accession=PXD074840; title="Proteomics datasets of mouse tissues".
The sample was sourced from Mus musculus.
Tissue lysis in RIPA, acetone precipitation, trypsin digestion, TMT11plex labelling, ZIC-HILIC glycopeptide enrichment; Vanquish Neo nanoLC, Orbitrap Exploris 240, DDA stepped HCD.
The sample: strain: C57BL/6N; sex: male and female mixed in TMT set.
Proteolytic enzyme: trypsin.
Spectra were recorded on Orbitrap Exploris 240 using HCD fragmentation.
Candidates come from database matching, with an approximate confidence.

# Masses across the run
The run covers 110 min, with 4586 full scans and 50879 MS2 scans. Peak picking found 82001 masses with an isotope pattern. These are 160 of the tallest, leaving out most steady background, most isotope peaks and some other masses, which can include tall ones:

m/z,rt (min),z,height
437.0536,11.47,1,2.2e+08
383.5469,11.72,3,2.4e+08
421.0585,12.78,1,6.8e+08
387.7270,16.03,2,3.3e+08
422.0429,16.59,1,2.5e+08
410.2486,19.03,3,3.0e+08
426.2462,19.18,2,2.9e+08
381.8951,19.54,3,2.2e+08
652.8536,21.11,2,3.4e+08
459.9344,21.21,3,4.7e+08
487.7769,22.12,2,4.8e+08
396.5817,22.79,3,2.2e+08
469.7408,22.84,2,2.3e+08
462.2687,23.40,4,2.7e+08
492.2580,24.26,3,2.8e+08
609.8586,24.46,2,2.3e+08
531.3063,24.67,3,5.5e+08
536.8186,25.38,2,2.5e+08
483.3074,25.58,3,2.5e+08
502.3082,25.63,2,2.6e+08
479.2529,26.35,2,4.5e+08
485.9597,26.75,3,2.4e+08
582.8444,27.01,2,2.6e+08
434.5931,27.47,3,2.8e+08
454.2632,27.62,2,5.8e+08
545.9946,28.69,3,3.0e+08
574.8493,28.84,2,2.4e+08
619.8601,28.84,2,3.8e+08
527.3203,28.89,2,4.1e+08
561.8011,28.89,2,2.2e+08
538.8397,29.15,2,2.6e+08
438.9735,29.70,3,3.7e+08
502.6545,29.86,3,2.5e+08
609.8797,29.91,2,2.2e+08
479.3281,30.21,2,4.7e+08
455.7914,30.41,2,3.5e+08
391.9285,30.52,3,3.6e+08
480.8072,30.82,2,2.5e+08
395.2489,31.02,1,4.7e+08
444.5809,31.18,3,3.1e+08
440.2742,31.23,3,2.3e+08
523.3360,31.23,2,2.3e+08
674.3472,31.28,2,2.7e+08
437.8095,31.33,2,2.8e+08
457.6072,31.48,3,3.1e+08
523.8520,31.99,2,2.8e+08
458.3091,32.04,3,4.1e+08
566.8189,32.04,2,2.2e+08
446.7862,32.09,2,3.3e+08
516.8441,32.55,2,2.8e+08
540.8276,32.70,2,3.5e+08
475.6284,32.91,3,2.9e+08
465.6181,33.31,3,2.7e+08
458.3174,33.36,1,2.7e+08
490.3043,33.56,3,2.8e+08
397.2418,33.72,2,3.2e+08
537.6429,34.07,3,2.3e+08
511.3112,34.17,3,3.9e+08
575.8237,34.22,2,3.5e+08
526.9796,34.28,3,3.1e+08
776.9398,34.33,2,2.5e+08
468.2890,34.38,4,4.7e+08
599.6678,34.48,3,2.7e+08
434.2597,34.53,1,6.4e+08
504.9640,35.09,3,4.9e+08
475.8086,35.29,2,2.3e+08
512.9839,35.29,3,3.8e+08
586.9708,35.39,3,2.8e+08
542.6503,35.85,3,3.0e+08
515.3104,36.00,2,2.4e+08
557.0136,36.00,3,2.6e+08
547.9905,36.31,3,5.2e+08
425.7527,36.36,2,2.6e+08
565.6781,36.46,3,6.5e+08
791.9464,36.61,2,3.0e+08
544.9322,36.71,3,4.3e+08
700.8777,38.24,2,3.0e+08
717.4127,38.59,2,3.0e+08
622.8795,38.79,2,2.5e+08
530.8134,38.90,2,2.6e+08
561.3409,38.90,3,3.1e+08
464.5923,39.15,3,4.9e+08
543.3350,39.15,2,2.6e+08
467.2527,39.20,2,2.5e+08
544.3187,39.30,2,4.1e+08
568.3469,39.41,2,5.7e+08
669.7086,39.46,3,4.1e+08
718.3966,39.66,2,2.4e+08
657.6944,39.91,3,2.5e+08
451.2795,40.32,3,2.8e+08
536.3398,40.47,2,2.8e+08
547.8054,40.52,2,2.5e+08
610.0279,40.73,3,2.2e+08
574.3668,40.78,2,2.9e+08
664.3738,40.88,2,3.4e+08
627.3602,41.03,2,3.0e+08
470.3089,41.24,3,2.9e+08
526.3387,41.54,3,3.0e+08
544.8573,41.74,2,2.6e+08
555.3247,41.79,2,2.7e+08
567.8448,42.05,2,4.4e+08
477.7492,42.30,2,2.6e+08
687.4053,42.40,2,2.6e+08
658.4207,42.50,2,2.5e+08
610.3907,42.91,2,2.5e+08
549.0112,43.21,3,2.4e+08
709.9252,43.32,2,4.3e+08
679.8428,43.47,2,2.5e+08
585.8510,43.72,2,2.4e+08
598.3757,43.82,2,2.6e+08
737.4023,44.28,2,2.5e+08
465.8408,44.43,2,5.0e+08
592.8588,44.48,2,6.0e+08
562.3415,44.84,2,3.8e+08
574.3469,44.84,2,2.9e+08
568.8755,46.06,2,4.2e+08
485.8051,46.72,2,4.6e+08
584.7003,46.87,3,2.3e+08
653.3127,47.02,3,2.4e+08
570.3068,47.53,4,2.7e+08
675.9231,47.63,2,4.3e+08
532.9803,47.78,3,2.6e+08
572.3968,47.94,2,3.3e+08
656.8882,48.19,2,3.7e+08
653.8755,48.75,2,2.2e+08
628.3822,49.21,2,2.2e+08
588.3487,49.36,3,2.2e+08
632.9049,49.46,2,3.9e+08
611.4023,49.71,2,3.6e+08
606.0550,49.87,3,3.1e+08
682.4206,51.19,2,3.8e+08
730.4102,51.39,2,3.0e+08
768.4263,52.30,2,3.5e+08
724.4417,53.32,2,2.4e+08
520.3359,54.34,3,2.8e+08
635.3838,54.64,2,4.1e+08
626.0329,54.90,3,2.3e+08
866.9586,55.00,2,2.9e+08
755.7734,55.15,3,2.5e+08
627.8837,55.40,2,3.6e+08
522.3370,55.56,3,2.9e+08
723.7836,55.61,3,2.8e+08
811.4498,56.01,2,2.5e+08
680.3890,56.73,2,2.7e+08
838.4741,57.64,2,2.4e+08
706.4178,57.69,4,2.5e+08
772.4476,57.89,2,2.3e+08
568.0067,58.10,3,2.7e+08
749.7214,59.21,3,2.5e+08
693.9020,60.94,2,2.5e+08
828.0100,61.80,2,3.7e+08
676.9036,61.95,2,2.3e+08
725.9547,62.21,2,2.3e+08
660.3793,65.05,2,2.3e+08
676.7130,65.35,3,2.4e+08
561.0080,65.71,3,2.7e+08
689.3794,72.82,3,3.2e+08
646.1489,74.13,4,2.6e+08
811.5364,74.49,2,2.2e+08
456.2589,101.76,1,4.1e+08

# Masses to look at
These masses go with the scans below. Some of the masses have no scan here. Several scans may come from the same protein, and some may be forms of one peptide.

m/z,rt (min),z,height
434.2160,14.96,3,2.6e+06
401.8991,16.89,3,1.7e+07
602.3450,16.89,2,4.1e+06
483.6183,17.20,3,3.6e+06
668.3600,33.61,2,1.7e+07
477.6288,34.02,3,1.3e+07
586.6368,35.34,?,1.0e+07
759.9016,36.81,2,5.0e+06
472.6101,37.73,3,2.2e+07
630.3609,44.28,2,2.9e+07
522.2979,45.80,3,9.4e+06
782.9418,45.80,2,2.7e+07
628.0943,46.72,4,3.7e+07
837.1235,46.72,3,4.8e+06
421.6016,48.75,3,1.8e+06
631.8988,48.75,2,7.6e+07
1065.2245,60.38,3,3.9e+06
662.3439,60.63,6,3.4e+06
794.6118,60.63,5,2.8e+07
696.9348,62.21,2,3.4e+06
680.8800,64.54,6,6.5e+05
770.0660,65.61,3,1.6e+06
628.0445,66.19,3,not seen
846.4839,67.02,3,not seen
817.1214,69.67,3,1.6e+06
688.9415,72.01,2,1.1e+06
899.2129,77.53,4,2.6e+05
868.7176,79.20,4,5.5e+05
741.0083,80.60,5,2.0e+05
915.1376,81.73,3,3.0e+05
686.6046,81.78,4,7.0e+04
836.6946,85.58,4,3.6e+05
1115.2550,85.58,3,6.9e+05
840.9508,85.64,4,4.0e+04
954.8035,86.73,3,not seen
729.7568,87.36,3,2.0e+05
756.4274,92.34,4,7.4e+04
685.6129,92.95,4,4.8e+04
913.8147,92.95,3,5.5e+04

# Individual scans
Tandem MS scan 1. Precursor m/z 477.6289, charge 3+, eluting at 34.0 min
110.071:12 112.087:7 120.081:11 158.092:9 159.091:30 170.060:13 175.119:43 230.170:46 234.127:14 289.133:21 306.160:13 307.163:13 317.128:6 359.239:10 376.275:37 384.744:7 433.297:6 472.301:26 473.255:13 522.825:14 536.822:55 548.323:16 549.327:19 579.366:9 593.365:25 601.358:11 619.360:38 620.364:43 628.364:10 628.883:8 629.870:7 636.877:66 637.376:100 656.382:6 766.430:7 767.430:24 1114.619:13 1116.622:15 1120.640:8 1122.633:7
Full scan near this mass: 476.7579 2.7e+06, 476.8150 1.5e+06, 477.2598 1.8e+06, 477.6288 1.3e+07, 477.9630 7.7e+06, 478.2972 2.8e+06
Best candidate: [+229.1629]-ENLK[+229.1629]EIAR
Posterior probability: 0.98
Competing matches: -
Protein: Methylmalonate-semialdehyde/malonate-semialdehyde dehydrogenase [acylating], mitochondrial (Aldh6a1, Q9EQ20)
Interpreted peaks: 112.087 -> immonium R-NH3; 158.092 -> y1-NH3; 175.119 -> y1; 230.170 -> intact tag; 359.239 -> y3; 472.301 -> b4++; 473.255 -> b2; 536.822 -> b5++; 593.365 -> b6++; 620.364 -> b7-NH3++; 628.883 -> b7++

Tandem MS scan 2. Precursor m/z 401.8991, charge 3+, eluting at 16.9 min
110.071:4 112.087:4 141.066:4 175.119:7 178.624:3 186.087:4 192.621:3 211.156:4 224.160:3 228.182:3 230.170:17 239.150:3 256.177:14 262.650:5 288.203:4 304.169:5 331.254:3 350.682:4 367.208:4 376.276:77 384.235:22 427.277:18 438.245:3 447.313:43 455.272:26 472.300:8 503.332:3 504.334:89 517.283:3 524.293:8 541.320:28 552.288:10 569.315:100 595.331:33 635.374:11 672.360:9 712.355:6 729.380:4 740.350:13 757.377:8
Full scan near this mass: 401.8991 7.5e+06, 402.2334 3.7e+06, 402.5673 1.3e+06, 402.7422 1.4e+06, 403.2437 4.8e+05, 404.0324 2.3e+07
Best candidate: RVQANMGAK[+229.1629]
Posterior probability: 0.99
Competing matches: -
Protein: Methylmalonate-semialdehyde/malonate-semialdehyde dehydrogenase [acylating], mitochondrial (Aldh6a1, Q9EQ20)
Interpreted peaks: 112.087 -> immonium R-NH3; 186.087 -> int AN; 192.621 -> b3++; 224.160 -> y2++; 228.182 -> a2; 230.170 -> intact tag; 239.150 -> b2-NH3; 256.177 -> b2; 350.682 -> b6++; 367.208 -> b3-NH3; 376.276 -> y1; 384.235 -> b3; 427.277 -> a4; 438.245 -> b4-NH3; 447.313 -> y2; 455.272 -> b4; 504.334 -> y3; 524.293 -> y8++; 541.320 -> a5; 552.288 -> b5-NH3; 569.315 -> b5; 635.374 -> y4; 729.380 -> a7; 740.350 -> b7-NH3; 757.377 -> b7

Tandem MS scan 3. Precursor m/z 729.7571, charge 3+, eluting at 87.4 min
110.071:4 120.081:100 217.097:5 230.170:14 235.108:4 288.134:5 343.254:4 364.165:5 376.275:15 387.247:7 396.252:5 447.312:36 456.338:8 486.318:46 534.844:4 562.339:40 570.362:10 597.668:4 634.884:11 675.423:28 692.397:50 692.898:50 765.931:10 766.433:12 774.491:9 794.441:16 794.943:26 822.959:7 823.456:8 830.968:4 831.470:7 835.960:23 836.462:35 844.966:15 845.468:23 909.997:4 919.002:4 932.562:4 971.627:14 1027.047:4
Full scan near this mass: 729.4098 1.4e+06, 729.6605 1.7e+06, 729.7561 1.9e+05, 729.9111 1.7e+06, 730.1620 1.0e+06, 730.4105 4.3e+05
Best candidate: [+229.1629]-LIPHTVLTFMFLEQLR
Posterior probability: 0.60
Competing matches: -
Protein: Mitochondrial dicarboxylate carrier (Slc25a10, Q9QZD8), if the peptide is right
Interpreted peaks: 110.071 -> immonium H; 120.081 -> immonium F; 230.170 -> intact tag; 343.254 -> b1; 387.247 -> b5-H2O++; 396.252 -> b5++; 456.338 -> b2
Likely co-fragmented peptide: [+229.1629]-IK[+229.1629]VGDPAEDFGTFFSAVIDAK[+229.1629] [z=4] - 376.275 -> y1; 447.312 -> y2; 562.339 -> y3; 675.423 -> y4; 774.491 -> y5; 932.562 -> y7; 971.627 -> b5

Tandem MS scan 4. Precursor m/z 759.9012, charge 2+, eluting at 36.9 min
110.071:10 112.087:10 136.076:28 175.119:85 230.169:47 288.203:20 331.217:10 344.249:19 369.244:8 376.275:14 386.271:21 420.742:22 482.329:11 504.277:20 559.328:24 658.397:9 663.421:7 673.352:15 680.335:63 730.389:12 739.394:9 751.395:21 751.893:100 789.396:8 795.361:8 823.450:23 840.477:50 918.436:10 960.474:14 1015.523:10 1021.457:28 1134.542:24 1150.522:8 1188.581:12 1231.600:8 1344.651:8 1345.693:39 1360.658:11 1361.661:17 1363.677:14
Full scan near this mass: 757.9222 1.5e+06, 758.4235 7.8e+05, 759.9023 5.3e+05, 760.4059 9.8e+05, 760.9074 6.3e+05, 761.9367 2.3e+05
Best candidate: [+229.1629]-TLDVNQDSELR
Posterior probability: 0.99
Competing matches: -
Protein: Protein S100-A13 (S100a13, P97352)
Interpreted peaks: 112.087 -> immonium R-NH3; 175.119 -> y1; 230.169 -> intact tag; 288.203 -> y2; 331.217 -> b1; 504.277 -> y4; 559.328 -> b3; 658.397 -> b4; 960.474 -> y8; 1015.523 -> b7; 1188.581 -> y10; 1231.600 -> b9

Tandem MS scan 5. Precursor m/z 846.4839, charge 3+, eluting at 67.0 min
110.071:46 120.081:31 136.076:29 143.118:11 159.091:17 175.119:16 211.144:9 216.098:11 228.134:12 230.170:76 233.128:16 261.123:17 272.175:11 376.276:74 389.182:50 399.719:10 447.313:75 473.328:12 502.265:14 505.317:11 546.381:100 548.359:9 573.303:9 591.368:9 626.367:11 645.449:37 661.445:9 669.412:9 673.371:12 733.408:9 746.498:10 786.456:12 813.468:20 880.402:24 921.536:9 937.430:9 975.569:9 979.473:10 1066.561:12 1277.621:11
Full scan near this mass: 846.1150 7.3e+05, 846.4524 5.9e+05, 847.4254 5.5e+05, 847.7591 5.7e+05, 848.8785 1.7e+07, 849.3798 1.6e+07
Best candidate: [+229.1629]-GIDIHGVPYVINVTLPDEK[+229.1629]
Posterior probability: 0.35
Competing matches: [+229.1629]-IADREPNLLSGTAHSVNK[+229.1629]R picked at isotope +1 0.05
Different peptides fit this precursor.
Protein: ATP-dependent RNA helicase DDX1 (Ddx1, Q91VR5), if the peptide is right
Interpreted peaks for the leading candidate: 110.071 -> immonium H; 136.076 -> immonium Y; 230.170 -> intact tag; 376.276 -> y1; 505.317 -> y2; 813.468 -> y5-NH3; 921.536 -> b7

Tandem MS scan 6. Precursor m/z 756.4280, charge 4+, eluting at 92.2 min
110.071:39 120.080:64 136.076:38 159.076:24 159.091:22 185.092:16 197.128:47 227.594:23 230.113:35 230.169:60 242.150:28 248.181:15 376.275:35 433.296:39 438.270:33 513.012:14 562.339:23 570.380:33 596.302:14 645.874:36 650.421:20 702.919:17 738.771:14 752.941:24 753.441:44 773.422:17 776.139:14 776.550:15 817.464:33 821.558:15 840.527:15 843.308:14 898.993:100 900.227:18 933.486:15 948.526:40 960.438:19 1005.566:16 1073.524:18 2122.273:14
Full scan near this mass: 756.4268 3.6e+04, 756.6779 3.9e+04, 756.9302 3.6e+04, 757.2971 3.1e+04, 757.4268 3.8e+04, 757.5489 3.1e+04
Best candidate: TGAFSIPVIQIVYETLK[+229.1629]DQQEGK[+229.1629]
Posterior probability: 0.99
Competing matches: -
Protein: ATP-dependent RNA helicase DDX1 (Ddx1, Q91VR5)
Interpreted peaks: 120.080 -> immonium F; 136.076 -> immonium Y; 159.076 -> b2; 197.128 -> int PV; 230.113 -> b3; 230.169 -> intact tag; 242.150 -> int IQ; 376.275 -> y1; 433.296 -> y2; 438.270 -> int PVIQ; 562.339 -> y3; 645.874 -> y7++; 650.421 -> int PVIQIV; 752.941 -> y9++; 773.422 -> b8; 817.464 -> y10++; 898.993 -> y11++; 933.486 -> y6; 948.526 -> y12++

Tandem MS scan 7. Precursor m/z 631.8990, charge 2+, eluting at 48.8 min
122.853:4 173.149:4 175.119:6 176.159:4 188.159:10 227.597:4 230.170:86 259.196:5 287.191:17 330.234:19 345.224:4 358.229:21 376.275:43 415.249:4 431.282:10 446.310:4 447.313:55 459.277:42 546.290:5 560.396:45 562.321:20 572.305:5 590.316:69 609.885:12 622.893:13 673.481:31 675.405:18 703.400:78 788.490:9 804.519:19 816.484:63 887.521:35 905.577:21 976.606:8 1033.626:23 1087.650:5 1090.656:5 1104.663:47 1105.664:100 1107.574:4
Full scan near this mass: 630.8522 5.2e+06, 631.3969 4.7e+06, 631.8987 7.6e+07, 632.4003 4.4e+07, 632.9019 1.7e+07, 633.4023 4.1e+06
Best candidate: [+229.1629]-GATMLLAK[+229.1629]
Posterior probability: 0.99
Competing matches: -
Protein: Methylmalonate-semialdehyde/malonate-semialdehyde dehydrogenase [acylating], mitochondrial (Aldh6a1, Q9EQ20)
Interpreted peaks: 230.170 -> intact tag; 259.196 -> a1; 287.191 -> b1; 330.234 -> a2; 358.229 -> b2; 376.275 -> y1; 431.282 -> a3; 447.313 -> y2; 459.277 -> b3; 560.396 -> y3; 562.321 -> a4; 572.305 -> b4-H2O; 590.316 -> b4; 622.893 -> parent-H2O++; 673.481 -> y4; 675.405 -> a5; 703.400 -> b5; 788.490 -> a6; 804.519 -> y5; 816.484 -> b6; 887.521 -> b7; 905.577 -> y6; 976.606 -> y7

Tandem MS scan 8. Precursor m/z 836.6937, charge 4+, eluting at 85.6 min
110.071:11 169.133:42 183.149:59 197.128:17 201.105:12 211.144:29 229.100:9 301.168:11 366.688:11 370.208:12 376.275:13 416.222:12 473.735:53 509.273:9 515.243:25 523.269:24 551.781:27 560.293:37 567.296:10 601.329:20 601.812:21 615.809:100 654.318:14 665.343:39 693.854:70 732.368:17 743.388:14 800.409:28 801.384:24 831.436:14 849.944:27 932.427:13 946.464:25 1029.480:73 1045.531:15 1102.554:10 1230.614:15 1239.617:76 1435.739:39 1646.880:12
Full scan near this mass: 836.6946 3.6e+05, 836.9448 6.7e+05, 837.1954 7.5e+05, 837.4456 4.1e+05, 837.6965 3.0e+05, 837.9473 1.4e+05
Best candidate: [+229.1629]-YAHMVDVGQVGVNVPIPVPLPMFSFTGSR
Posterior probability: 0.99
Competing matches: -
Protein: Methylmalonate-semialdehyde/malonate-semialdehyde dehydrogenase [acylating], mitochondrial (Aldh6a1, Q9EQ20)
Interpreted peaks: 110.071 -> immonium H; 169.133 -> int VP-CO; 183.149 -> int PI-CO; 197.128 -> int VP; 201.105 -> int PM-CO; 211.144 -> int PI; 229.100 -> int PM; 301.168 -> b3++; 366.688 -> b4++; 370.208 -> int VGVN; 416.222 -> b5++; 473.735 -> b6++; 515.243 -> y9++; 523.269 -> b7++; 551.781 -> b8++; 601.329 -> b3; 615.809 -> b9++; 654.318 -> y6; 665.343 -> b10++; 693.854 -> b11++; 732.368 -> b4; 743.388 -> b12++; 800.409 -> b13++; 801.384 -> y7; 831.436 -> b5; 849.944 -> b14++; 932.427 -> y8; 946.464 -> b6; 1029.480 -> y9; 1045.531 -> b7; 1102.554 -> b8; 1230.614 -> b9; 1239.617 -> y11; 1435.739 -> y13

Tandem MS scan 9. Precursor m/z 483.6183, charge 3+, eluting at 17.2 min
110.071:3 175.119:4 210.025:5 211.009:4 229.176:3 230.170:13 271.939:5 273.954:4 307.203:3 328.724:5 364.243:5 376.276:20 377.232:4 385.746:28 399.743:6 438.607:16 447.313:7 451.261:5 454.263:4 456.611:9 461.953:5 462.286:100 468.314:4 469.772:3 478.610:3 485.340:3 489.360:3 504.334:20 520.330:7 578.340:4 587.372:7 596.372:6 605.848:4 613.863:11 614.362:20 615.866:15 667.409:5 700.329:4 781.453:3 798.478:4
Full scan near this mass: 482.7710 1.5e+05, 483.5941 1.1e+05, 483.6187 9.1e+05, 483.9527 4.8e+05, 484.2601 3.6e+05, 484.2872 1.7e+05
Against scan 2, the neutral mass is about 245.16 Da heavier. Recurring here: scan 2's y1, y2 and y3.
Best candidate: [+229.1629]-RVQANM[+15.9949]GAK[+229.1629]
Posterior probability: 0.99
Competing matches: -
Protein: Methylmalonate-semialdehyde/malonate-semialdehyde dehydrogenase [acylating], mitochondrial (Aldh6a1, Q9EQ20)
Interpreted peaks: 230.170 -> intact tag; 307.203 -> b3++; 376.276 -> y1; 399.743 -> b5++; 447.313 -> y2; 462.286 -> parent-CH4SO+++; 468.314 -> b2-NH3; 485.340 -> b2; 504.334 -> y3; 587.372 -> y4-CH4SO; 596.372 -> b3-NH3; 667.409 -> b4-NH3; 781.453 -> b5-NH3; 798.478 -> b5

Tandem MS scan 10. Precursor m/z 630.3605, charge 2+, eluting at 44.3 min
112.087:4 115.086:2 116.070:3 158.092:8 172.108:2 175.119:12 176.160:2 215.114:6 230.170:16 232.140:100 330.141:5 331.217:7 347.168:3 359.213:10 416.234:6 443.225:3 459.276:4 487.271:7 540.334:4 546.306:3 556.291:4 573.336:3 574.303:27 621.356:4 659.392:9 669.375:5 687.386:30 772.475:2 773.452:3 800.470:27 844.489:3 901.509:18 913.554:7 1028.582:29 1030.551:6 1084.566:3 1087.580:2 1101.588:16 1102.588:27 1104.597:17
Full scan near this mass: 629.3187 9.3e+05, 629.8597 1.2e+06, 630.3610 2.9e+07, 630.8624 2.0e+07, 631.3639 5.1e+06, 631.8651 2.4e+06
Best candidate: [+229.1629]-EGASILLDGR
Posterior probability: 0.99
Competing matches: -
Protein: Methylmalonate-semialdehyde/malonate-semialdehyde dehydrogenase [acylating], mitochondrial (Aldh6a1, Q9EQ20)
Interpreted peaks: 112.087 -> immonium R-NH3; 158.092 -> y1-NH3; 175.119 -> y1; 215.114 -> y2-NH3; 230.170 -> intact tag; 232.140 -> y2; 330.141 -> y3-NH3; 331.217 -> a1; 347.168 -> y3; 359.213 -> b1; 416.234 -> b2; 443.225 -> y4-NH3; 459.276 -> a3; 487.271 -> b3; 546.306 -> a4; 556.291 -> b4-H2O; 573.336 -> y5; 574.303 -> b4; 621.356 -> parent-H2O++; 659.392 -> a5; 669.375 -> b5-H2O; 687.386 -> b5; 772.475 -> a6; 773.452 -> y7; 800.470 -> b6; 844.489 -> y8; 901.509 -> y9; 913.554 -> b7; 1028.582 -> b8

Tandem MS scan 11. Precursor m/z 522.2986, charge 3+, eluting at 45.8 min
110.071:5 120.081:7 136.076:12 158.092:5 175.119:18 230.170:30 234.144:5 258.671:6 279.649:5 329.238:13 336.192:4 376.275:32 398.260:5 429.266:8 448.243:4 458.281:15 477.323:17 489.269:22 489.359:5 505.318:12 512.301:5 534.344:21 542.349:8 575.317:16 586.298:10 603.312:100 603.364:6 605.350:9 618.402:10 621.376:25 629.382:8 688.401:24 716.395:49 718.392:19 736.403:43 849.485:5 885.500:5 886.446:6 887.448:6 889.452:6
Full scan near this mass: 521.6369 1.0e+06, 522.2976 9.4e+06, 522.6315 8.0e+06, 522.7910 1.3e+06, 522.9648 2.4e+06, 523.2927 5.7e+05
Best candidate: [+229.1629]-VC[+57.0215]NLIDSGTK[+229.1629]
Posterior probability: 0.99
Competing matches: -
Protein: Methylmalonate-semialdehyde/malonate-semialdehyde dehydrogenase [acylating], mitochondrial (Aldh6a1, Q9EQ20)
Interpreted peaks: 230.170 -> intact tag; 258.671 -> y3-H2O++; 329.238 -> b1; 376.275 -> y1; 477.323 -> y2; 489.269 -> b2; 534.344 -> y3; 575.317 -> a3; 603.312 -> b3; 603.364 -> y4-H2O; 621.376 -> y4; 688.401 -> a4; 716.395 -> b4; 718.392 -> y5-H2O; 736.403 -> y5; 849.485 -> y6

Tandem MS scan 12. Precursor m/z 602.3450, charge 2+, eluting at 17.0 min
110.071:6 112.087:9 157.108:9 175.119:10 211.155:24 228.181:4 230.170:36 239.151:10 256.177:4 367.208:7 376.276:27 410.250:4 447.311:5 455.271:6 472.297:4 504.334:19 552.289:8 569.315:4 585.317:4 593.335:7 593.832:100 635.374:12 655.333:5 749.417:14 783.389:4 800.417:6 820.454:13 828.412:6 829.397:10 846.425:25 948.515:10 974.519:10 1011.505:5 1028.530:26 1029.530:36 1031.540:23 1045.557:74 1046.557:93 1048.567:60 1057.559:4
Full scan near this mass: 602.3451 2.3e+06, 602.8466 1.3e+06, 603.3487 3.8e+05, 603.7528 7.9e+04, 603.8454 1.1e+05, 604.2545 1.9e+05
The same neutral mass as scan 2, at another charge and at about the same time. Shared peaks include scan 2's b2, b4, b5, y1, y2, y3 and y4.
Best candidate: RVQANMGAK[+229.1629]
Posterior probability: 0.99
Competing matches: -
Protein: Methylmalonate-semialdehyde/malonate-semialdehyde dehydrogenase [acylating], mitochondrial (Aldh6a1, Q9EQ20)
Interpreted peaks: 112.087 -> immonium R-NH3; 228.181 -> a2; 230.170 -> intact tag; 239.151 -> b2-NH3; 256.177 -> b2; 367.208 -> b3-NH3; 376.276 -> y1; 447.311 -> y2; 455.271 -> b4; 504.334 -> y3; 552.289 -> b5-NH3; 569.315 -> b5; 593.335 -> parent-H2O++; 593.832 -> parent-NH3++; 635.374 -> y4; 749.417 -> y5; 800.417 -> a8; 820.454 -> y6; 828.412 -> b8; 948.515 -> y7

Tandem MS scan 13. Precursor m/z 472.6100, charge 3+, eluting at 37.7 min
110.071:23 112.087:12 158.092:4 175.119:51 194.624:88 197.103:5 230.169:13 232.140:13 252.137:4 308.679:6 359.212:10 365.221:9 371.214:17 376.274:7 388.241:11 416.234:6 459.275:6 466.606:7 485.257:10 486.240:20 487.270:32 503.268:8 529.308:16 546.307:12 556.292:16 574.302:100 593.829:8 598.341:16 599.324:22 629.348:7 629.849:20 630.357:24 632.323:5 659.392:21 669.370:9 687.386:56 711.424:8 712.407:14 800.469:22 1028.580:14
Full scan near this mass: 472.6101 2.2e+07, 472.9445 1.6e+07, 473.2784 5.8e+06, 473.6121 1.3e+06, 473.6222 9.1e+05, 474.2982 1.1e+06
Against scan 10, the neutral mass is about 156.10 Da heavier. The peaks in common include scan 10's b1, b2, b3, b4, b5, b6, b8 and y1. Shifted by that mass: that scan's y2 to 388.241 (y3 here), y3 to 503.268 (y4 here).
Best candidate: [+229.1629]-EGASILLDGRR
Posterior probability: 0.99
Competing matches: -
Protein: Methylmalonate-semialdehyde/malonate-semialdehyde dehydrogenase [acylating], mitochondrial (Aldh6a1, Q9EQ20)
Interpreted peaks: 112.087 -> immonium R-NH3; 158.092 -> y1-NH3; 175.119 -> y1; 194.624 -> y3++; 230.169 -> intact tag; 252.137 -> y4++; 308.679 -> y5++; 359.212 -> b1; 365.221 -> y6++; 371.214 -> y3-NH3; 388.241 -> y3; 416.234 -> b2; 459.275 -> a3; 466.606 -> parent-H2O+++; 485.257 -> y4-H2O; 486.240 -> y4-NH3; 487.270 -> b3; 503.268 -> y4; 529.308 -> y10++; 546.307 -> a4; 556.292 -> b4-H2O; 574.302 -> b4; 598.341 -> y5-H2O; 599.324 -> y5-NH3; 659.392 -> a5; 669.370 -> b5-H2O; 687.386 -> b5; 711.424 -> y6-H2O; 712.407 -> y6-NH3; 800.469 -> b6; 1028.580 -> b8

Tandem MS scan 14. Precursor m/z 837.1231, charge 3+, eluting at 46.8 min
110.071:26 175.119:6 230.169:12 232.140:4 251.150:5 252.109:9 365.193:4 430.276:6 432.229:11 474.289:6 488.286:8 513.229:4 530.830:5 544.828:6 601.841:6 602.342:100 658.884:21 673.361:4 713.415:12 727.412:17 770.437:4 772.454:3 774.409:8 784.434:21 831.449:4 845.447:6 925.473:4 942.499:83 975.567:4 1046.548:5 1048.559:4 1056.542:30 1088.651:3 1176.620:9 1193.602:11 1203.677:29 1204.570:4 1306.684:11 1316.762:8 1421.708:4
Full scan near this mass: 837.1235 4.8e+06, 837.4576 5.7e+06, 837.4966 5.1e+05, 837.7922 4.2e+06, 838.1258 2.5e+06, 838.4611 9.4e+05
Best candidate: [+229.1629]-SDK[+229.1629]WIDIHNPATNEVVGR
Posterior probability: 0.99
Competing matches: -
Protein: Methylmalonate-semialdehyde/malonate-semialdehyde dehydrogenase [acylating], mitochondrial (Aldh6a1, Q9EQ20)
Interpreted peaks: 110.071 -> immonium H; 175.119 -> y1; 230.169 -> intact tag; 232.140 -> y2; 251.150 -> int IH; 252.109 -> int HN; 365.193 -> int IHN; 430.276 -> y4; 432.229 -> b2; 488.286 -> b4++; 513.229 -> int PATNE; 544.828 -> b5++; 602.342 -> b6++; 658.884 -> b7++; 673.361 -> y6; 727.412 -> b8++; 772.454 -> b3-NH3; 774.409 -> y7; 784.434 -> b9++; 831.449 -> parent-NH3+++; 845.447 -> y8; 925.473 -> y9-NH3; 942.499 -> y9; 975.567 -> b4; 1056.542 -> y10; 1088.651 -> b5; 1193.602 -> y11; 1203.677 -> b6; 1306.684 -> y12; 1316.762 -> b7; 1421.708 -> y13

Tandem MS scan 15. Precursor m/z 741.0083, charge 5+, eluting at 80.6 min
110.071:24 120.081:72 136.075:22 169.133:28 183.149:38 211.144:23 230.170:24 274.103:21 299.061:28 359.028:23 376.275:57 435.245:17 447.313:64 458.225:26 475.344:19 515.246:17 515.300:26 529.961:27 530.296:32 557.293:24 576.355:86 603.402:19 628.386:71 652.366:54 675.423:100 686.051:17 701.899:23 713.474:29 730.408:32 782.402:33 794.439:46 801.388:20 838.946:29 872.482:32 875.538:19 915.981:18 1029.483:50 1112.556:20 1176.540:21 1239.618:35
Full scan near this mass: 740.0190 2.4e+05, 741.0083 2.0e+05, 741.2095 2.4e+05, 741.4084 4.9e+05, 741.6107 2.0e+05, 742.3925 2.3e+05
Relative to scan 8, this peptide measures about 357.26 Da heavier. Recurring here: that scan's y7, y9, y9++ and y11. Shifted by that mass, divided by the ion's charge: that scan's b6++ to 652.366 (b7++ here), b7++ to 701.899 (b8++ here), b8++ to 730.408 (b9++ here), b9++ to 794.439 (b10++ here), b11++ to 872.482 (b12++ here).
Best candidate: [+229.1629]-K[+229.1629]YAHMVDVGQVGVNVPIPVPLPMFSFTGSR
Posterior probability: 0.90
Competing matches: -
Protein: Methylmalonate-semialdehyde/malonate-semialdehyde dehydrogenase [acylating], mitochondrial (Aldh6a1, Q9EQ20)
Interpreted peaks: 110.071 -> immonium H; 120.081 -> immonium F; 136.075 -> immonium Y; 230.170 -> intact tag; 435.245 -> b7+++; 515.246 -> y9++; 529.961 -> b10+++; 530.296 -> b10+++ isotope; 652.366 -> b7++; 686.051 -> b15+++; 701.899 -> b8++; 730.408 -> b9++; 794.439 -> b10++; 801.388 -> y7; 872.482 -> b12++; 1029.483 -> y9; 1239.618 -> y11

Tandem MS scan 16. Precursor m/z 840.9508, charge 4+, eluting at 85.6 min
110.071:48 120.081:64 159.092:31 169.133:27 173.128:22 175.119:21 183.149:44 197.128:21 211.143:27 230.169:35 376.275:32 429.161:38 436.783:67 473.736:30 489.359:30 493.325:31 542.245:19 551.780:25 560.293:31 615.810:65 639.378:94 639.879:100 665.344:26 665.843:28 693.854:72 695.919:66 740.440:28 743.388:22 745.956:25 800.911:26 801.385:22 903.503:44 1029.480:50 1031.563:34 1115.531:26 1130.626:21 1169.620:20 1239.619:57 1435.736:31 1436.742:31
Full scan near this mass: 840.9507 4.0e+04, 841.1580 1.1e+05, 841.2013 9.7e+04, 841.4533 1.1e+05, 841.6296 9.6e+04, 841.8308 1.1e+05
Best candidate: [+229.1629]-YAHMVDVGQVGVNVP[+15.9949]IPVPLPMFSFTGSR picked at isotope +1
Posterior probability: 0.70
Competing matches: -
Protein: Methylmalonate-semialdehyde/malonate-semialdehyde dehydrogenase [acylating], mitochondrial (Aldh6a1, Q9EQ20), if the peptide is right
Interpreted peaks: 110.071 -> immonium H; 120.081 -> immonium F; 175.119 -> y1; 230.169 -> intact tag; 473.736 -> b6++; 551.780 -> b8++; 615.810 -> b9++; 665.344 -> b10++; 665.843 -> b10++ isotope; 693.854 -> b11++; 743.388 -> b12++; 801.385 -> y7; 1029.480 -> y9; 1239.619 -> y11; 1435.736 -> y13; 1436.742 -> y13 isotope

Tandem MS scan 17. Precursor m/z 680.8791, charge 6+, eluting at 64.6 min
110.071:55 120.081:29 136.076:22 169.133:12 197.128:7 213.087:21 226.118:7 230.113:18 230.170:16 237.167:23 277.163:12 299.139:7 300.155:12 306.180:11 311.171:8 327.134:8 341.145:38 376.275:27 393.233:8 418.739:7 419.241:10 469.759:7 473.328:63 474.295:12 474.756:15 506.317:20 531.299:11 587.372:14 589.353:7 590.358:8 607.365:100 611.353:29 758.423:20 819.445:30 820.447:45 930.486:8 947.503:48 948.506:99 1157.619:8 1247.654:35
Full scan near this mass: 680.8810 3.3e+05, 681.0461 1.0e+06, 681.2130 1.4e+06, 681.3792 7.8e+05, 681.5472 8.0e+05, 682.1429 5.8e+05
Best candidate: [+229.1629]-IMHFPTWVDLK[+229.1629]GEDSVPDTVHHVVVPVNPK[+229.1629]
Posterior probability: 0.60
Competing matches: -
Protein: ATP-dependent RNA helicase DDX1 (Ddx1, Q91VR5), if the peptide is right
Interpreted peaks: 110.071 -> immonium H; 120.081 -> immonium F; 230.170 -> intact tag; 237.167 -> y2++; 306.180 -> b3++; 311.171 -> int PVN; 376.275 -> y1; 469.759 -> b6-H2O++; 473.328 -> y2; 474.295 -> b2; 587.372 -> y3; 611.353 -> b3; 758.423 -> b4; 1157.619 -> b16++

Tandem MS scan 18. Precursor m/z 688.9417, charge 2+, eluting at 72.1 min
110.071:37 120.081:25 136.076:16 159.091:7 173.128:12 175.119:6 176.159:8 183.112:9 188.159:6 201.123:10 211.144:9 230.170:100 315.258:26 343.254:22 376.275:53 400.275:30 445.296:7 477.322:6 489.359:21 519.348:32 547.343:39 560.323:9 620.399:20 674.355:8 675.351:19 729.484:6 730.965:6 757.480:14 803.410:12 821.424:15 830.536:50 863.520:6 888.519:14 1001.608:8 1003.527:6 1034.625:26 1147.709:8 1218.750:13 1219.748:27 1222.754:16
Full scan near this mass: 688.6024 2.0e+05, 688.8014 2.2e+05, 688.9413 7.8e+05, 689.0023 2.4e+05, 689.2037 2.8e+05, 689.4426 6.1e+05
Best candidate: [+229.1629]-IGFPLMIK[+229.1629]
Posterior probability: 0.99
Competing matches: -
Protein: Acetyl-CoA carboxylase 2 (Acacb, E9Q4Z2)
Interpreted peaks: 120.081 -> immonium F; 211.144 -> int PL; 230.170 -> intact tag; 315.258 -> a1; 343.254 -> b1; 376.275 -> y1; 400.275 -> b2; 489.359 -> y2; 519.348 -> a3; 547.343 -> b3; 620.399 -> y3; 729.484 -> a5; 757.480 -> b5; 830.536 -> y5; 888.519 -> b6; 1001.608 -> b7; 1034.625 -> y7

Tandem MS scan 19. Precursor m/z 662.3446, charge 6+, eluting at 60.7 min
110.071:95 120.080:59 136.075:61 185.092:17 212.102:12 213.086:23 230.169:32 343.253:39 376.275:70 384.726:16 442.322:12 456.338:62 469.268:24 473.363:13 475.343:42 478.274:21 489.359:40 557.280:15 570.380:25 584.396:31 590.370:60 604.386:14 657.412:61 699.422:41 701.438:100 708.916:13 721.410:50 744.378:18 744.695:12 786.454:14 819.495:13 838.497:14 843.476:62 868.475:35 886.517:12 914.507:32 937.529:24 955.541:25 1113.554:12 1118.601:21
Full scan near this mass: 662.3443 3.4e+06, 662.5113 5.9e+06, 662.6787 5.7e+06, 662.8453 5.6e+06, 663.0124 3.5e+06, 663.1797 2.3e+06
Best candidate: [+229.1629]-LLQDSGAPDGTLNIIHGQHDAVNFIC[+57.0215]DHPDIK[+229.1629]
Posterior probability: 0.90
Competing matches: -
Protein: Methylmalonate-semialdehyde/malonate-semialdehyde dehydrogenase [acylating], mitochondrial (Aldh6a1, Q9EQ20)
Interpreted peaks: 110.071 -> immonium H; 120.080 -> immonium F; 185.092 -> int PD-CO; 213.086 -> int PD; 230.169 -> intact tag; 343.253 -> b1; 376.275 -> y1; 456.338 -> b2; 478.274 -> int NIIH; 489.359 -> y2; 557.280 -> y7++; 584.396 -> b3; 604.386 -> y3; 699.422 -> b4; 701.438 -> y4; 744.378 -> y10++; 744.695 -> y17+++; 786.454 -> b5; 838.497 -> y5; 843.476 -> b6; 886.517 -> a7; 914.507 -> b7; 1113.554 -> y7

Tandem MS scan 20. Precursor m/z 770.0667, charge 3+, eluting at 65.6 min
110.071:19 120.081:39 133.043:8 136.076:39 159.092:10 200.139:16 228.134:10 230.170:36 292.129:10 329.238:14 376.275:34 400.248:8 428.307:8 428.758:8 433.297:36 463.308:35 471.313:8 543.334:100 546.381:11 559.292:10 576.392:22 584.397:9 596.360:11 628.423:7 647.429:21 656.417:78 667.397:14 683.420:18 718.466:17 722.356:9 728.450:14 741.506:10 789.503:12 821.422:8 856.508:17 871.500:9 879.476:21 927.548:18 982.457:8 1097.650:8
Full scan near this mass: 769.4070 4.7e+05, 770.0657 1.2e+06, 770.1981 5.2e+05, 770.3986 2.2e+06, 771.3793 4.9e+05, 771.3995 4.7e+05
Best candidate: none found
Several fragments fit a peptide of similar m/z: [+229.1629]-LGALSGAGALGLASYGAHGAQFPDAYGK[+229.1629] [z=4] - 376.275 -> y1; 433.297 -> y2; 471.313 -> b3; 584.397 -> b4; 596.360 -> y3; 667.397 -> y4; 728.450 -> b6; 856.508 -> b8; 879.476 -> y6; 927.548 -> b9; 1097.650 -> b11

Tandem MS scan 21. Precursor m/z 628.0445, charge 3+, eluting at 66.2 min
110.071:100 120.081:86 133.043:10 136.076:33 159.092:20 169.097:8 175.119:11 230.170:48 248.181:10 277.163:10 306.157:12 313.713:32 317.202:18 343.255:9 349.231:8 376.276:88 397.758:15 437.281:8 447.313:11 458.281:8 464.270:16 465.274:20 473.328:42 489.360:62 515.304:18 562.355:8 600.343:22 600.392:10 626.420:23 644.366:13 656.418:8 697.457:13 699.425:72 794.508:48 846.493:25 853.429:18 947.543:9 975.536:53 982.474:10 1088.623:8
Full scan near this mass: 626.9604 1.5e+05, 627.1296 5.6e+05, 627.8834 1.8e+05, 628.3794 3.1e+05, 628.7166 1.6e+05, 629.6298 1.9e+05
Best candidate: [+229.1629]-DLGLAFEIPAHIK[+229.1629]
Posterior probability: 0.98
Competing matches: -
Protein: ATP-dependent RNA helicase DDX1 (Ddx1, Q91VR5)
Interpreted peaks: 110.071 -> immonium H; 120.081 -> immonium F; 169.097 -> int PA; 230.170 -> intact tag; 306.157 -> int PAH; 313.713 -> y3++; 317.202 -> a1; 349.231 -> y4++; 376.276 -> y1; 397.758 -> y5++; 458.281 -> b2; 489.360 -> y2; 515.304 -> b3; 626.420 -> y3; 697.457 -> y4; 699.425 -> b5; 794.508 -> y5; 846.493 -> b6; 947.543 -> a7; 975.536 -> b7; 1088.623 -> b8

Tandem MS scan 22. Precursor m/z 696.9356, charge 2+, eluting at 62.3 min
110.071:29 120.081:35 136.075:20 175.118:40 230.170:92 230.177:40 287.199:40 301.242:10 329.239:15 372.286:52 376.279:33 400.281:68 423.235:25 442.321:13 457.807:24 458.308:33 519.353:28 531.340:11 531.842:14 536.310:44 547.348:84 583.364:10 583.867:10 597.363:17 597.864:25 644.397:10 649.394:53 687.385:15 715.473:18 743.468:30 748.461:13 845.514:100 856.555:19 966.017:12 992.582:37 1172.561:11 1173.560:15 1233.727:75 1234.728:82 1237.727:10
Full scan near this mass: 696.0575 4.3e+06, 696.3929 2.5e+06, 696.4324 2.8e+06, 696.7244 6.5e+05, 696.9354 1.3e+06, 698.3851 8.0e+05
Best candidate: [+229.1629]-GIFPVLC[+57.0215]K[+229.1629] picked at isotope +1
Posterior probability: 0.80
Competing matches: [+229.1629]-IGFPLM[+15.9949]IK[+229.1629] 0.15
Different peptides fit this precursor.
Interpreted peaks for the leading candidate: 120.081 -> immonium F; 230.170 -> intact tag; 372.286 -> a2; 376.279 -> y1; 400.281 -> b2; 519.353 -> a3; 536.310 -> y2; 547.348 -> b3; 644.397 -> b4; 649.394 -> y3; 715.473 -> a5; 743.468 -> b5; 748.461 -> y4; 845.514 -> y5; 856.555 -> b6; 992.582 -> y6

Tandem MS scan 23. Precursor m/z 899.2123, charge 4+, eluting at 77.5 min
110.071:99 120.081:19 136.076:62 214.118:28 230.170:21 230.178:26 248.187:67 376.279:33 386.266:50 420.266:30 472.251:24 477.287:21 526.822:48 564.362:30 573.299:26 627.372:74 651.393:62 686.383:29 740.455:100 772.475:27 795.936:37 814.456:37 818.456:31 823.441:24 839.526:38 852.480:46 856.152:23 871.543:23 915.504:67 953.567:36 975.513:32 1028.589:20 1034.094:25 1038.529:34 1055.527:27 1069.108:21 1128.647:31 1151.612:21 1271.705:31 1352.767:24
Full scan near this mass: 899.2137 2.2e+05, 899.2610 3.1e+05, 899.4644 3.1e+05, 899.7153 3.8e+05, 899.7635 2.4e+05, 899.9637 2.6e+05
Best candidate: [+229.1629]-TIQSLVQEHPEVIMDC[+57.0215]VAYLSQHLTPAER
Posterior probability: 0.90
Competing matches: -
Protein: Acetyl-CoA carboxylase 2 (Acacb, E9Q4Z2)
Interpreted peaks: 110.071 -> immonium H; 136.076 -> immonium Y; 230.170 -> intact tag; 472.251 -> y4; 573.299 -> y5; 686.383 -> y6; 772.475 -> b5; 795.936 -> b12++; 823.441 -> y7; 852.480 -> b13++; 871.543 -> b6; 975.513 -> b15++; 1038.529 -> y9; 1055.527 -> b16++; 1128.647 -> b8; 1151.612 -> y10

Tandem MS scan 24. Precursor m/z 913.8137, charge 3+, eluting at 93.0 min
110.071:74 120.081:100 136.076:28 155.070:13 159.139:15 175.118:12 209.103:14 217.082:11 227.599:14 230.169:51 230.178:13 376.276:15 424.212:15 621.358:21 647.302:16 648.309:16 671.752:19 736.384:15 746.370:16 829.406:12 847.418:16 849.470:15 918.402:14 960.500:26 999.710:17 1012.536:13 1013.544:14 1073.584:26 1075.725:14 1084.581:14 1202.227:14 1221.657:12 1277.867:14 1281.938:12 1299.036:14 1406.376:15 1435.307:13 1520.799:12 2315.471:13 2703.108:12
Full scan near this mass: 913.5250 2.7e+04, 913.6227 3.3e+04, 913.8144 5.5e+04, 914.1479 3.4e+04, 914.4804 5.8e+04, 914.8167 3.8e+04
Best candidate: [+229.1629]-AGC[+57.0215]EVTILFADLHAYLDNMK[+229.1629]
Posterior probability: 0.99
Competing matches: -
Protein: Tyrosine--tRNA ligase, cytoplasmic (Yars1, Q91WQ3)
Interpreted peaks: 110.071 -> immonium H; 120.081 -> immonium F; 136.076 -> immonium Y; 209.103 -> int HA; 230.169 -> intact tag; 376.276 -> y1; 621.358 -> y3; 647.302 -> b4; 736.384 -> y4; 746.370 -> b5; 829.406 -> b6-H2O; 847.418 -> b6; 849.470 -> y5; 960.500 -> b7; 1012.536 -> y6; 1013.544 -> y6 isotope; 1073.584 -> b8

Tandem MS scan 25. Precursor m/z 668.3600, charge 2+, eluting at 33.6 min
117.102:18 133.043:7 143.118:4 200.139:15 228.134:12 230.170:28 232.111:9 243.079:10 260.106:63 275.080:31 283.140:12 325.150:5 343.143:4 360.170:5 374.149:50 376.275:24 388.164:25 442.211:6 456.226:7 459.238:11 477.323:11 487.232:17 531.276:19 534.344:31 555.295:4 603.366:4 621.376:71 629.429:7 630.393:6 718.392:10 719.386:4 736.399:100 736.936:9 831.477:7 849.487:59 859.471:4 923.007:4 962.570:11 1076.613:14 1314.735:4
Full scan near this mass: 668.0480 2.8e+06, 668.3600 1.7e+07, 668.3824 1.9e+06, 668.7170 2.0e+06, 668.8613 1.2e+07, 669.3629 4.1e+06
Relative to scan 11, this peptide measures about 229.17 Da lighter. Shared peaks include scan 11's y1, y2, y3, y4, y5 and y6. Shifted by that mass: that scan's b2 to 260.106, b3 to 374.149, b4 to 487.232.
Best candidate: VC[+57.0215]NLIDSGTK[+229.1629]
Posterior probability: 0.99
Competing matches: -
Protein: Methylmalonate-semialdehyde/malonate-semialdehyde dehydrogenase [acylating], mitochondrial (Aldh6a1, Q9EQ20)
Interpreted peaks: 133.043 -> immonium C(cam); 200.139 -> int NL-CO; 228.134 -> int NL; 230.170 -> intact tag; 232.111 -> a2; 260.106 -> b2; 275.080 -> int C[+57.0215]N; 374.149 -> b3; 376.275 -> y1; 388.164 -> int C[+57.0215]NL; 459.238 -> a4; 477.323 -> y2; 487.232 -> b4; 534.344 -> y3; 603.366 -> y4-H2O; 621.376 -> y4; 718.392 -> y5-H2O; 736.399 -> y5; 831.477 -> y6-H2O; 849.487 -> y6; 962.570 -> y7; 1076.613 -> y8

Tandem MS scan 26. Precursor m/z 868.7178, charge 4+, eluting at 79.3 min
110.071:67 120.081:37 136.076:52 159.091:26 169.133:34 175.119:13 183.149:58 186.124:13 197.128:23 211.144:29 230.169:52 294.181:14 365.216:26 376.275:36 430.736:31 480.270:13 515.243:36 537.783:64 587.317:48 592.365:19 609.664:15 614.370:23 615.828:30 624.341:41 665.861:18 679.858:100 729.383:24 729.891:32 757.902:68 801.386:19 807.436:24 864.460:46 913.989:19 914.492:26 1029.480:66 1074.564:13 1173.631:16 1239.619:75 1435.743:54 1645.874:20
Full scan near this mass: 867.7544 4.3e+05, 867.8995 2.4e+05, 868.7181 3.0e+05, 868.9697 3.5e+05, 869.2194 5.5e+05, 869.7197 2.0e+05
Relative to scan 15, the neutral mass is about 229.16 Da lighter. Shared peaks include scan 15's y7, y9, y9++ and y11. Shifted by that mass, divided by the ion's charge: that scan's b7++ to 537.783, b8++ to 587.317, b9++ to 615.828, b10++ to 679.858, b12++ to 757.902.
Best candidate: [+229.1629]-KYAHMVDVGQVGVNVPIPVPLPMFSFTGSR
Posterior probability: 0.95
Competing matches: -
Protein: Methylmalonate-semialdehyde/malonate-semialdehyde dehydrogenase [acylating], mitochondrial (Aldh6a1, Q9EQ20)
Interpreted peaks: 110.071 -> immonium H; 120.081 -> immonium F; 136.076 -> immonium Y; 169.133 -> int VP-CO; 175.119 -> y1; 183.149 -> int PI-CO; 197.128 -> int VP; 211.144 -> int PI; 230.169 -> intact tag; 294.181 -> int PVP; 365.216 -> b4++; 430.736 -> b5++; 480.270 -> b6++; 515.243 -> y9++; 537.783 -> b7++; 587.317 -> b8++; 592.365 -> b3; 609.664 -> b15+++; 615.828 -> b9++; 679.858 -> b10++; 757.902 -> b12++; 801.386 -> y7; 807.436 -> b13++; 864.460 -> b14++; 913.989 -> b15++; 914.492 -> b15++ isotope; 1029.480 -> y9; 1074.564 -> b7; 1173.631 -> b8; 1239.619 -> y11; 1435.743 -> y13; 1645.874 -> y15

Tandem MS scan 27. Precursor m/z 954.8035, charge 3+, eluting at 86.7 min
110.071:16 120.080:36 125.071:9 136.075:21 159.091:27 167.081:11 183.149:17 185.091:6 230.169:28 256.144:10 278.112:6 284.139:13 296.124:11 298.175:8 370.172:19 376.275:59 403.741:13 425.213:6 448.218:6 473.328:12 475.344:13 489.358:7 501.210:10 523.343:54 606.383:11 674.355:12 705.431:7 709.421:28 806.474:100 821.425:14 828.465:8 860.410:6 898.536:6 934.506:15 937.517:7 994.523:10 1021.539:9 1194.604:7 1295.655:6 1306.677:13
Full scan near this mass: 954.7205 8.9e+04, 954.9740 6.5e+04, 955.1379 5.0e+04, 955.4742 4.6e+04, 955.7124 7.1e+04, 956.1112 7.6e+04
Best candidate: [+229.1629]-SIEDFLSC[+57.0215]LDSATEAC[+57.0215]DIMVK[+229.1629]
Posterior probability: 0.99
Competing matches: -
Protein: E3 UFM1-protein ligase 1 (Ufl1, Q8CCJ3)
Interpreted peaks: 120.080 -> immonium F; 230.169 -> intact tag; 376.275 -> y1; 475.344 -> y2; 606.383 -> y3; 674.355 -> b4; 821.425 -> b5; 934.506 -> b6; 994.523 -> y6; 1021.539 -> b7; 1194.604 -> y8; 1295.655 -> y9

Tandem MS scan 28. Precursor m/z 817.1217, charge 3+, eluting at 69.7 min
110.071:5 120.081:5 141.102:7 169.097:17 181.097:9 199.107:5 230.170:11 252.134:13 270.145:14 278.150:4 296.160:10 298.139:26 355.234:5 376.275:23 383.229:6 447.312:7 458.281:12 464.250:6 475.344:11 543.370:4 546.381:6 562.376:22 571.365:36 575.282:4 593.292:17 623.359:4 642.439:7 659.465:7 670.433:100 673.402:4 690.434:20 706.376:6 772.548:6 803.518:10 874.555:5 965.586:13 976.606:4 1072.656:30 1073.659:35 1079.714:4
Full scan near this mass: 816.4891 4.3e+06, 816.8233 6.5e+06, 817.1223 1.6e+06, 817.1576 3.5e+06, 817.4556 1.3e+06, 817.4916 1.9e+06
Best candidate: ISQAEEDDQQLLGHLLLVAK[+229.1629]
Posterior probability: 0.90
Competing matches: -
Protein: Adenosine 5'-monophosphoramidase HINT2 (Hint2, Q9D0S9)
Interpreted peaks: 110.071 -> immonium H; 230.170 -> intact tag; 376.275 -> y1; 447.312 -> y2; 546.381 -> y3; 642.439 -> y4-NH3; 659.465 -> y4; 772.548 -> y5; 1079.714 -> y8

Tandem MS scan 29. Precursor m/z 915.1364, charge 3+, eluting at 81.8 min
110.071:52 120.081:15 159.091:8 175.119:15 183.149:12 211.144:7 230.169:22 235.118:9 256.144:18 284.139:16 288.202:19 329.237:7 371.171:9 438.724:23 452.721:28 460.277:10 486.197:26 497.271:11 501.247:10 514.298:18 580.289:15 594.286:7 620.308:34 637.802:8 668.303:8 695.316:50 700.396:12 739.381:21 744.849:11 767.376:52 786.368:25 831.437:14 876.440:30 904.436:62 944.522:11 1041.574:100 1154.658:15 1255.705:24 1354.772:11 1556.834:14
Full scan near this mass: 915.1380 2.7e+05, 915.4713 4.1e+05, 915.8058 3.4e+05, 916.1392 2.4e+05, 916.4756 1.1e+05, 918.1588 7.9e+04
Best candidate: [+229.1629]-VMC[+57.0215]FHPWSDVTLPLMSVPEIR
Posterior probability: 0.99
Competing matches: -
Protein: Galactose-1-phosphate uridylyltransferase (Galt, Q03249)
Interpreted peaks: 110.071 -> immonium H; 120.081 -> immonium F; 159.091 -> immonium W; 175.119 -> y1; 183.149 -> int LP-CO; 211.144 -> int LP; 230.169 -> intact tag; 235.118 -> int HP; 256.144 -> int PW-CO; 284.139 -> int PW; 288.202 -> y2; 329.237 -> b1; 371.171 -> int PWS; 452.721 -> b5++; 460.277 -> b2; 486.197 -> int PWSD; 497.271 -> y4-NH3; 501.247 -> b6++; 514.298 -> y4; 594.286 -> b7++; 620.308 -> b3; 637.802 -> b8++; 695.316 -> b9++; 700.396 -> y6; 739.381 -> a4; 744.849 -> b10++; 767.376 -> b4; 786.368 -> b11-H2O++; 831.437 -> y7; 876.440 -> a5; 904.436 -> b5; 944.522 -> y8; 1041.574 -> y9; 1154.658 -> y10; 1255.705 -> y11; 1354.772 -> y12; 1556.834 -> y14

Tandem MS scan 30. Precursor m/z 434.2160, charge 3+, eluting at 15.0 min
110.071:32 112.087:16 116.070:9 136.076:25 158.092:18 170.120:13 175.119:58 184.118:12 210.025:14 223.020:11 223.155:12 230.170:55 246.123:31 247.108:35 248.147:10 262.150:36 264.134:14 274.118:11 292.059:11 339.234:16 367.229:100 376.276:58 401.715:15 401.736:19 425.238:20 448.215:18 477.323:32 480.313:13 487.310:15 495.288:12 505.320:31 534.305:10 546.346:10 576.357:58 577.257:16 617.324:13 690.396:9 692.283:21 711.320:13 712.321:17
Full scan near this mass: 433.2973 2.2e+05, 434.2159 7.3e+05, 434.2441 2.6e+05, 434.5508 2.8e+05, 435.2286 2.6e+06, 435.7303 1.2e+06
Best candidate: [+229.1629]-HIEDEGESR
Posterior probability: 0.99
Competing matches: -
Protein: Acetyl-CoA carboxylase 2 (Acacb, E9Q4Z2)
Interpreted peaks: 110.071 -> immonium H; 112.087 -> immonium R-NH3; 158.092 -> y1-NH3; 175.119 -> y1; 184.118 -> b1++; 230.170 -> intact tag; 262.150 -> y2; 339.234 -> a1; 367.229 -> b1; 448.215 -> y4; 480.313 -> b2; 577.257 -> y5; 692.283 -> y6

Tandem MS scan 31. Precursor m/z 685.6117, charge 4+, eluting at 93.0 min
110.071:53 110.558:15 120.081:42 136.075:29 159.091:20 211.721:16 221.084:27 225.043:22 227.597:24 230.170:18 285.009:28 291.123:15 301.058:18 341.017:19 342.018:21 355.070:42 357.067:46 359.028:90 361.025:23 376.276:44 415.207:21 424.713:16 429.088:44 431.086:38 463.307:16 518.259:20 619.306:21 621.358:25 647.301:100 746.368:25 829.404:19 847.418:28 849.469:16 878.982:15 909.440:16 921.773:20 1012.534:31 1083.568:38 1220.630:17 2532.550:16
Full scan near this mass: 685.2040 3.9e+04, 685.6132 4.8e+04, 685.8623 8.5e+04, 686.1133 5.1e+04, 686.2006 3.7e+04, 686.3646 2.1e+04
Same neutral mass as scan 24, in a different charge state and at about the same time. Recurring here: that scan's b4, b5, b6, y1, y3, y5 and y6.
Best candidate: [+229.1629]-AGC[+57.0215]EVTILFADLHAYLDNMK[+229.1629]
Posterior probability: 0.99
Competing matches: -
Protein: Tyrosine--tRNA ligase, cytoplasmic (Yars1, Q91WQ3)
Interpreted peaks: 110.071 -> immonium H; 120.081 -> immonium F; 136.075 -> immonium Y; 230.170 -> intact tag; 376.276 -> y1; 518.259 -> b3; 619.306 -> a4; 621.358 -> y3; 647.301 -> b4; 746.368 -> b5; 829.404 -> b6-H2O; 847.418 -> b6; 849.469 -> y5; 1012.534 -> y6; 1083.568 -> y7; 1220.630 -> y8

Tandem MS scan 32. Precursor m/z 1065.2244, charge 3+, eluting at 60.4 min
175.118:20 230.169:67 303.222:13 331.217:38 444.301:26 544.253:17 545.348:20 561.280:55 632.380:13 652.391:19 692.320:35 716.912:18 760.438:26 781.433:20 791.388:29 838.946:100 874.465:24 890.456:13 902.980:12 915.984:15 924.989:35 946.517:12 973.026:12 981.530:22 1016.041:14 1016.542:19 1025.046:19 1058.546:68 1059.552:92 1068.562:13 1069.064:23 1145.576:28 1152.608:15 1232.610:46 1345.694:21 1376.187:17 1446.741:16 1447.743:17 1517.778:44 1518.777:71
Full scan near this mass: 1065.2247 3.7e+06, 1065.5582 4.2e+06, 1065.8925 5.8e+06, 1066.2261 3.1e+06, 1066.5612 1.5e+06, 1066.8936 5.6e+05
Best candidate: [+229.1629]-TITSQWK[+229.1629]EEDATLSSPAVVMPTMGR
Posterior probability: 0.99
Competing matches: -
Protein: Methylmalonate-semialdehyde/malonate-semialdehyde dehydrogenase [acylating], mitochondrial (Aldh6a1, Q9EQ20)
Interpreted peaks: 175.118 -> y1; 230.169 -> intact tag; 303.222 -> a1; 331.217 -> b1; 444.301 -> b2; 544.253 -> y5-NH3; 545.348 -> b3; 561.280 -> y5; 632.380 -> b4; 652.391 -> b7++; 692.320 -> y6; 716.912 -> b8++; 760.438 -> b5; 781.433 -> b9++; 791.388 -> y7; 838.946 -> b10++; 874.465 -> b11++; 890.456 -> y8; 915.984 -> b12-H2O++; 924.989 -> b12++; 946.517 -> b6; 973.026 -> b13-NH3++; 981.530 -> b13++; 1016.041 -> b14-H2O++; 1016.542 -> b14-NH3++; 1025.046 -> b14++; 1058.546 -> y10; 1059.552 -> parent-NH3+++; 1068.562 -> b15++; 1069.064 -> b15++ isotope; 1145.576 -> y11; 1152.608 -> b17++; 1232.610 -> y12; 1345.694 -> y13; 1446.741 -> y14; 1447.743 -> y14 isotope; 1517.778 -> y15; 1518.777 -> y15 isotope

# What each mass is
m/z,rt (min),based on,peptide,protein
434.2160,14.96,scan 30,[+229.1629]-HIEDEGESR,Acacb
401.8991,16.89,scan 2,RVQANMGAK[+229.1629],Aldh6a1
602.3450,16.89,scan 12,RVQANMGAK[+229.1629],Aldh6a1
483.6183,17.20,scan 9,[+229.1629]-RVQANM[+15.9949]GAK[+229.1629],Aldh6a1
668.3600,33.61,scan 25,VC[+57.0215]NLIDSGTK[+229.1629],Aldh6a1
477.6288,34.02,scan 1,[+229.1629]-ENLK[+229.1629]EIAR,Aldh6a1
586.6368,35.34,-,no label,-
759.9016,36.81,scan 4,[+229.1629]-TLDVNQDSELR,S100a13
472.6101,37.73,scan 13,[+229.1629]-EGASILLDGRR,Aldh6a1
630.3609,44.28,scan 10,[+229.1629]-EGASILLDGR,Aldh6a1
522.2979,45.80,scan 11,[+229.1629]-VC[+57.0215]NLIDSGTK[+229.1629],Aldh6a1
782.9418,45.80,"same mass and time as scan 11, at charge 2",[+229.1629]-VC[+57.0215]NLIDSGTK[+229.1629],Aldh6a1
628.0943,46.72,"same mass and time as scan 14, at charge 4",[+229.1629]-SDK[+229.1629]WIDIHNPATNEVVGR,Aldh6a1
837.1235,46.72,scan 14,[+229.1629]-SDK[+229.1629]WIDIHNPATNEVVGR,Aldh6a1
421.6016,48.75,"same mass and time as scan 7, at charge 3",[+229.1629]-GATMLLAK[+229.1629],Aldh6a1
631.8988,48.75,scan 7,[+229.1629]-GATMLLAK[+229.1629],Aldh6a1
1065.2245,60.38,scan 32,[+229.1629]-TITSQWK[+229.1629]EEDATLSSPAVVMPTMGR,Aldh6a1
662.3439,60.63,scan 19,[+229.1629]-LLQDSGAPDGTLNIIHGQHDAVNFIC[+57.0215]DHPDIK[+229.1629],Aldh6a1
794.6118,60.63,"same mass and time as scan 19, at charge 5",[+229.1629]-LLQDSGAPDGTLNIIHGQHDAVNFIC[+57.0215]DHPDIK[+229.1629],Aldh6a1
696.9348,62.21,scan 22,[+229.1629]-GIFPVLC[+57.0215]K[+229.1629] picked at isotope +1 (uncertain),-
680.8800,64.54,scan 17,[+229.1629]-IMHFPTWVDLK[+229.1629]GEDSVPDTVHHVVVPVNPK[+229.1629] (uncertain),"Ddx1, if the peptide is right"
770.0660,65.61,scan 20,no label,-
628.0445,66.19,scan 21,[+229.1629]-DLGLAFEIPAHIK[+229.1629],Ddx1
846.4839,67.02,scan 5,[+229.1629]-GIDIHGVPYVINVTLPDEK[+229.1629] (only a guess),"Ddx1, if the peptide is right"
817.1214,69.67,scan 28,ISQAEEDDQQLLGHLLLVAK[+229.1629],Hint2
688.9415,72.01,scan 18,[+229.1629]-IGFPLMIK[+229.1629],Acacb
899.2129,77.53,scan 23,[+229.1629]-TIQSLVQEHPEVIMDC[+57.0215]VAYLSQHLTPAER,Acacb
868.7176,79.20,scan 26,[+229.1629]-KYAHMVDVGQVGVNVPIPVPLPMFSFTGSR,Aldh6a1
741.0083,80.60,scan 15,[+229.1629]-K[+229.1629]YAHMVDVGQVGVNVPIPVPLPMFSFTGSR,Aldh6a1
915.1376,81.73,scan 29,[+229.1629]-VMC[+57.0215]FHPWSDVTLPLMSVPEIR,Galt
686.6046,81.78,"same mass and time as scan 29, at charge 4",[+229.1629]-VMC[+57.0215]FHPWSDVTLPLMSVPEIR,Galt
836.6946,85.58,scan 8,[+229.1629]-YAHMVDVGQVGVNVPIPVPLPMFSFTGSR,Aldh6a1
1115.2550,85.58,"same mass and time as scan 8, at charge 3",[+229.1629]-YAHMVDVGQVGVNVPIPVPLPMFSFTGSR,Aldh6a1
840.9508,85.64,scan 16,[+229.1629]-YAHMVDVGQVGVNVP[+15.9949]IPVPLPMFSFTGSR picked at isotope +1 (uncertain),"Aldh6a1, if the peptide is right"
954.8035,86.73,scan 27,[+229.1629]-SIEDFLSC[+57.0215]LDSATEAC[+57.0215]DIMVK[+229.1629],Ufl1
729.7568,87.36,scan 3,[+229.1629]-LIPHTVLTFMFLEQLR (uncertain),"Slc25a10, if the peptide is right"
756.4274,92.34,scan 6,TGAFSIPVIQIVYETLK[+229.1629]DQQEGK[+229.1629],Ddx1
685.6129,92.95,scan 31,[+229.1629]-AGC[+57.0215]EVTILFADLHAYLDNMK[+229.1629],Yars1
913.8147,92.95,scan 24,[+229.1629]-AGC[+57.0215]EVTILFADLHAYLDNMK[+229.1629],Yars1

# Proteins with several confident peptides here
- Scans 1, 2, 7, 8, 9, 10, 11, 12, 13, 14, 15, 19, 25, 26 and 32: 11 peptides of Methylmalonate-semialdehyde/malonate-semialdehyde dehydrogenase [acylating], mitochondrial (Aldh6a1, Q9EQ20). These scans cover residues 53-70, 114-121, 216-255, 279-287, 367-387, 459-488 and 511-535 of its 535 residues. Scan 16 may belong here too.
- Scans 6 and 21: 2 peptides of ATP-dependent RNA helicase DDX1 (Ddx1, Q91VR5). These scans cover residues 53-75 and 211-223 of its 740 residues. Scans 5 and 17 may belong here too.
- Scans 18, 23 and 30: 3 peptides of Acetyl-CoA carboxylase 2 (Acacb, E9Q4Z2). These scans cover residues 437-444, 1872-1880 and 2404-2432 of its 2448 residues.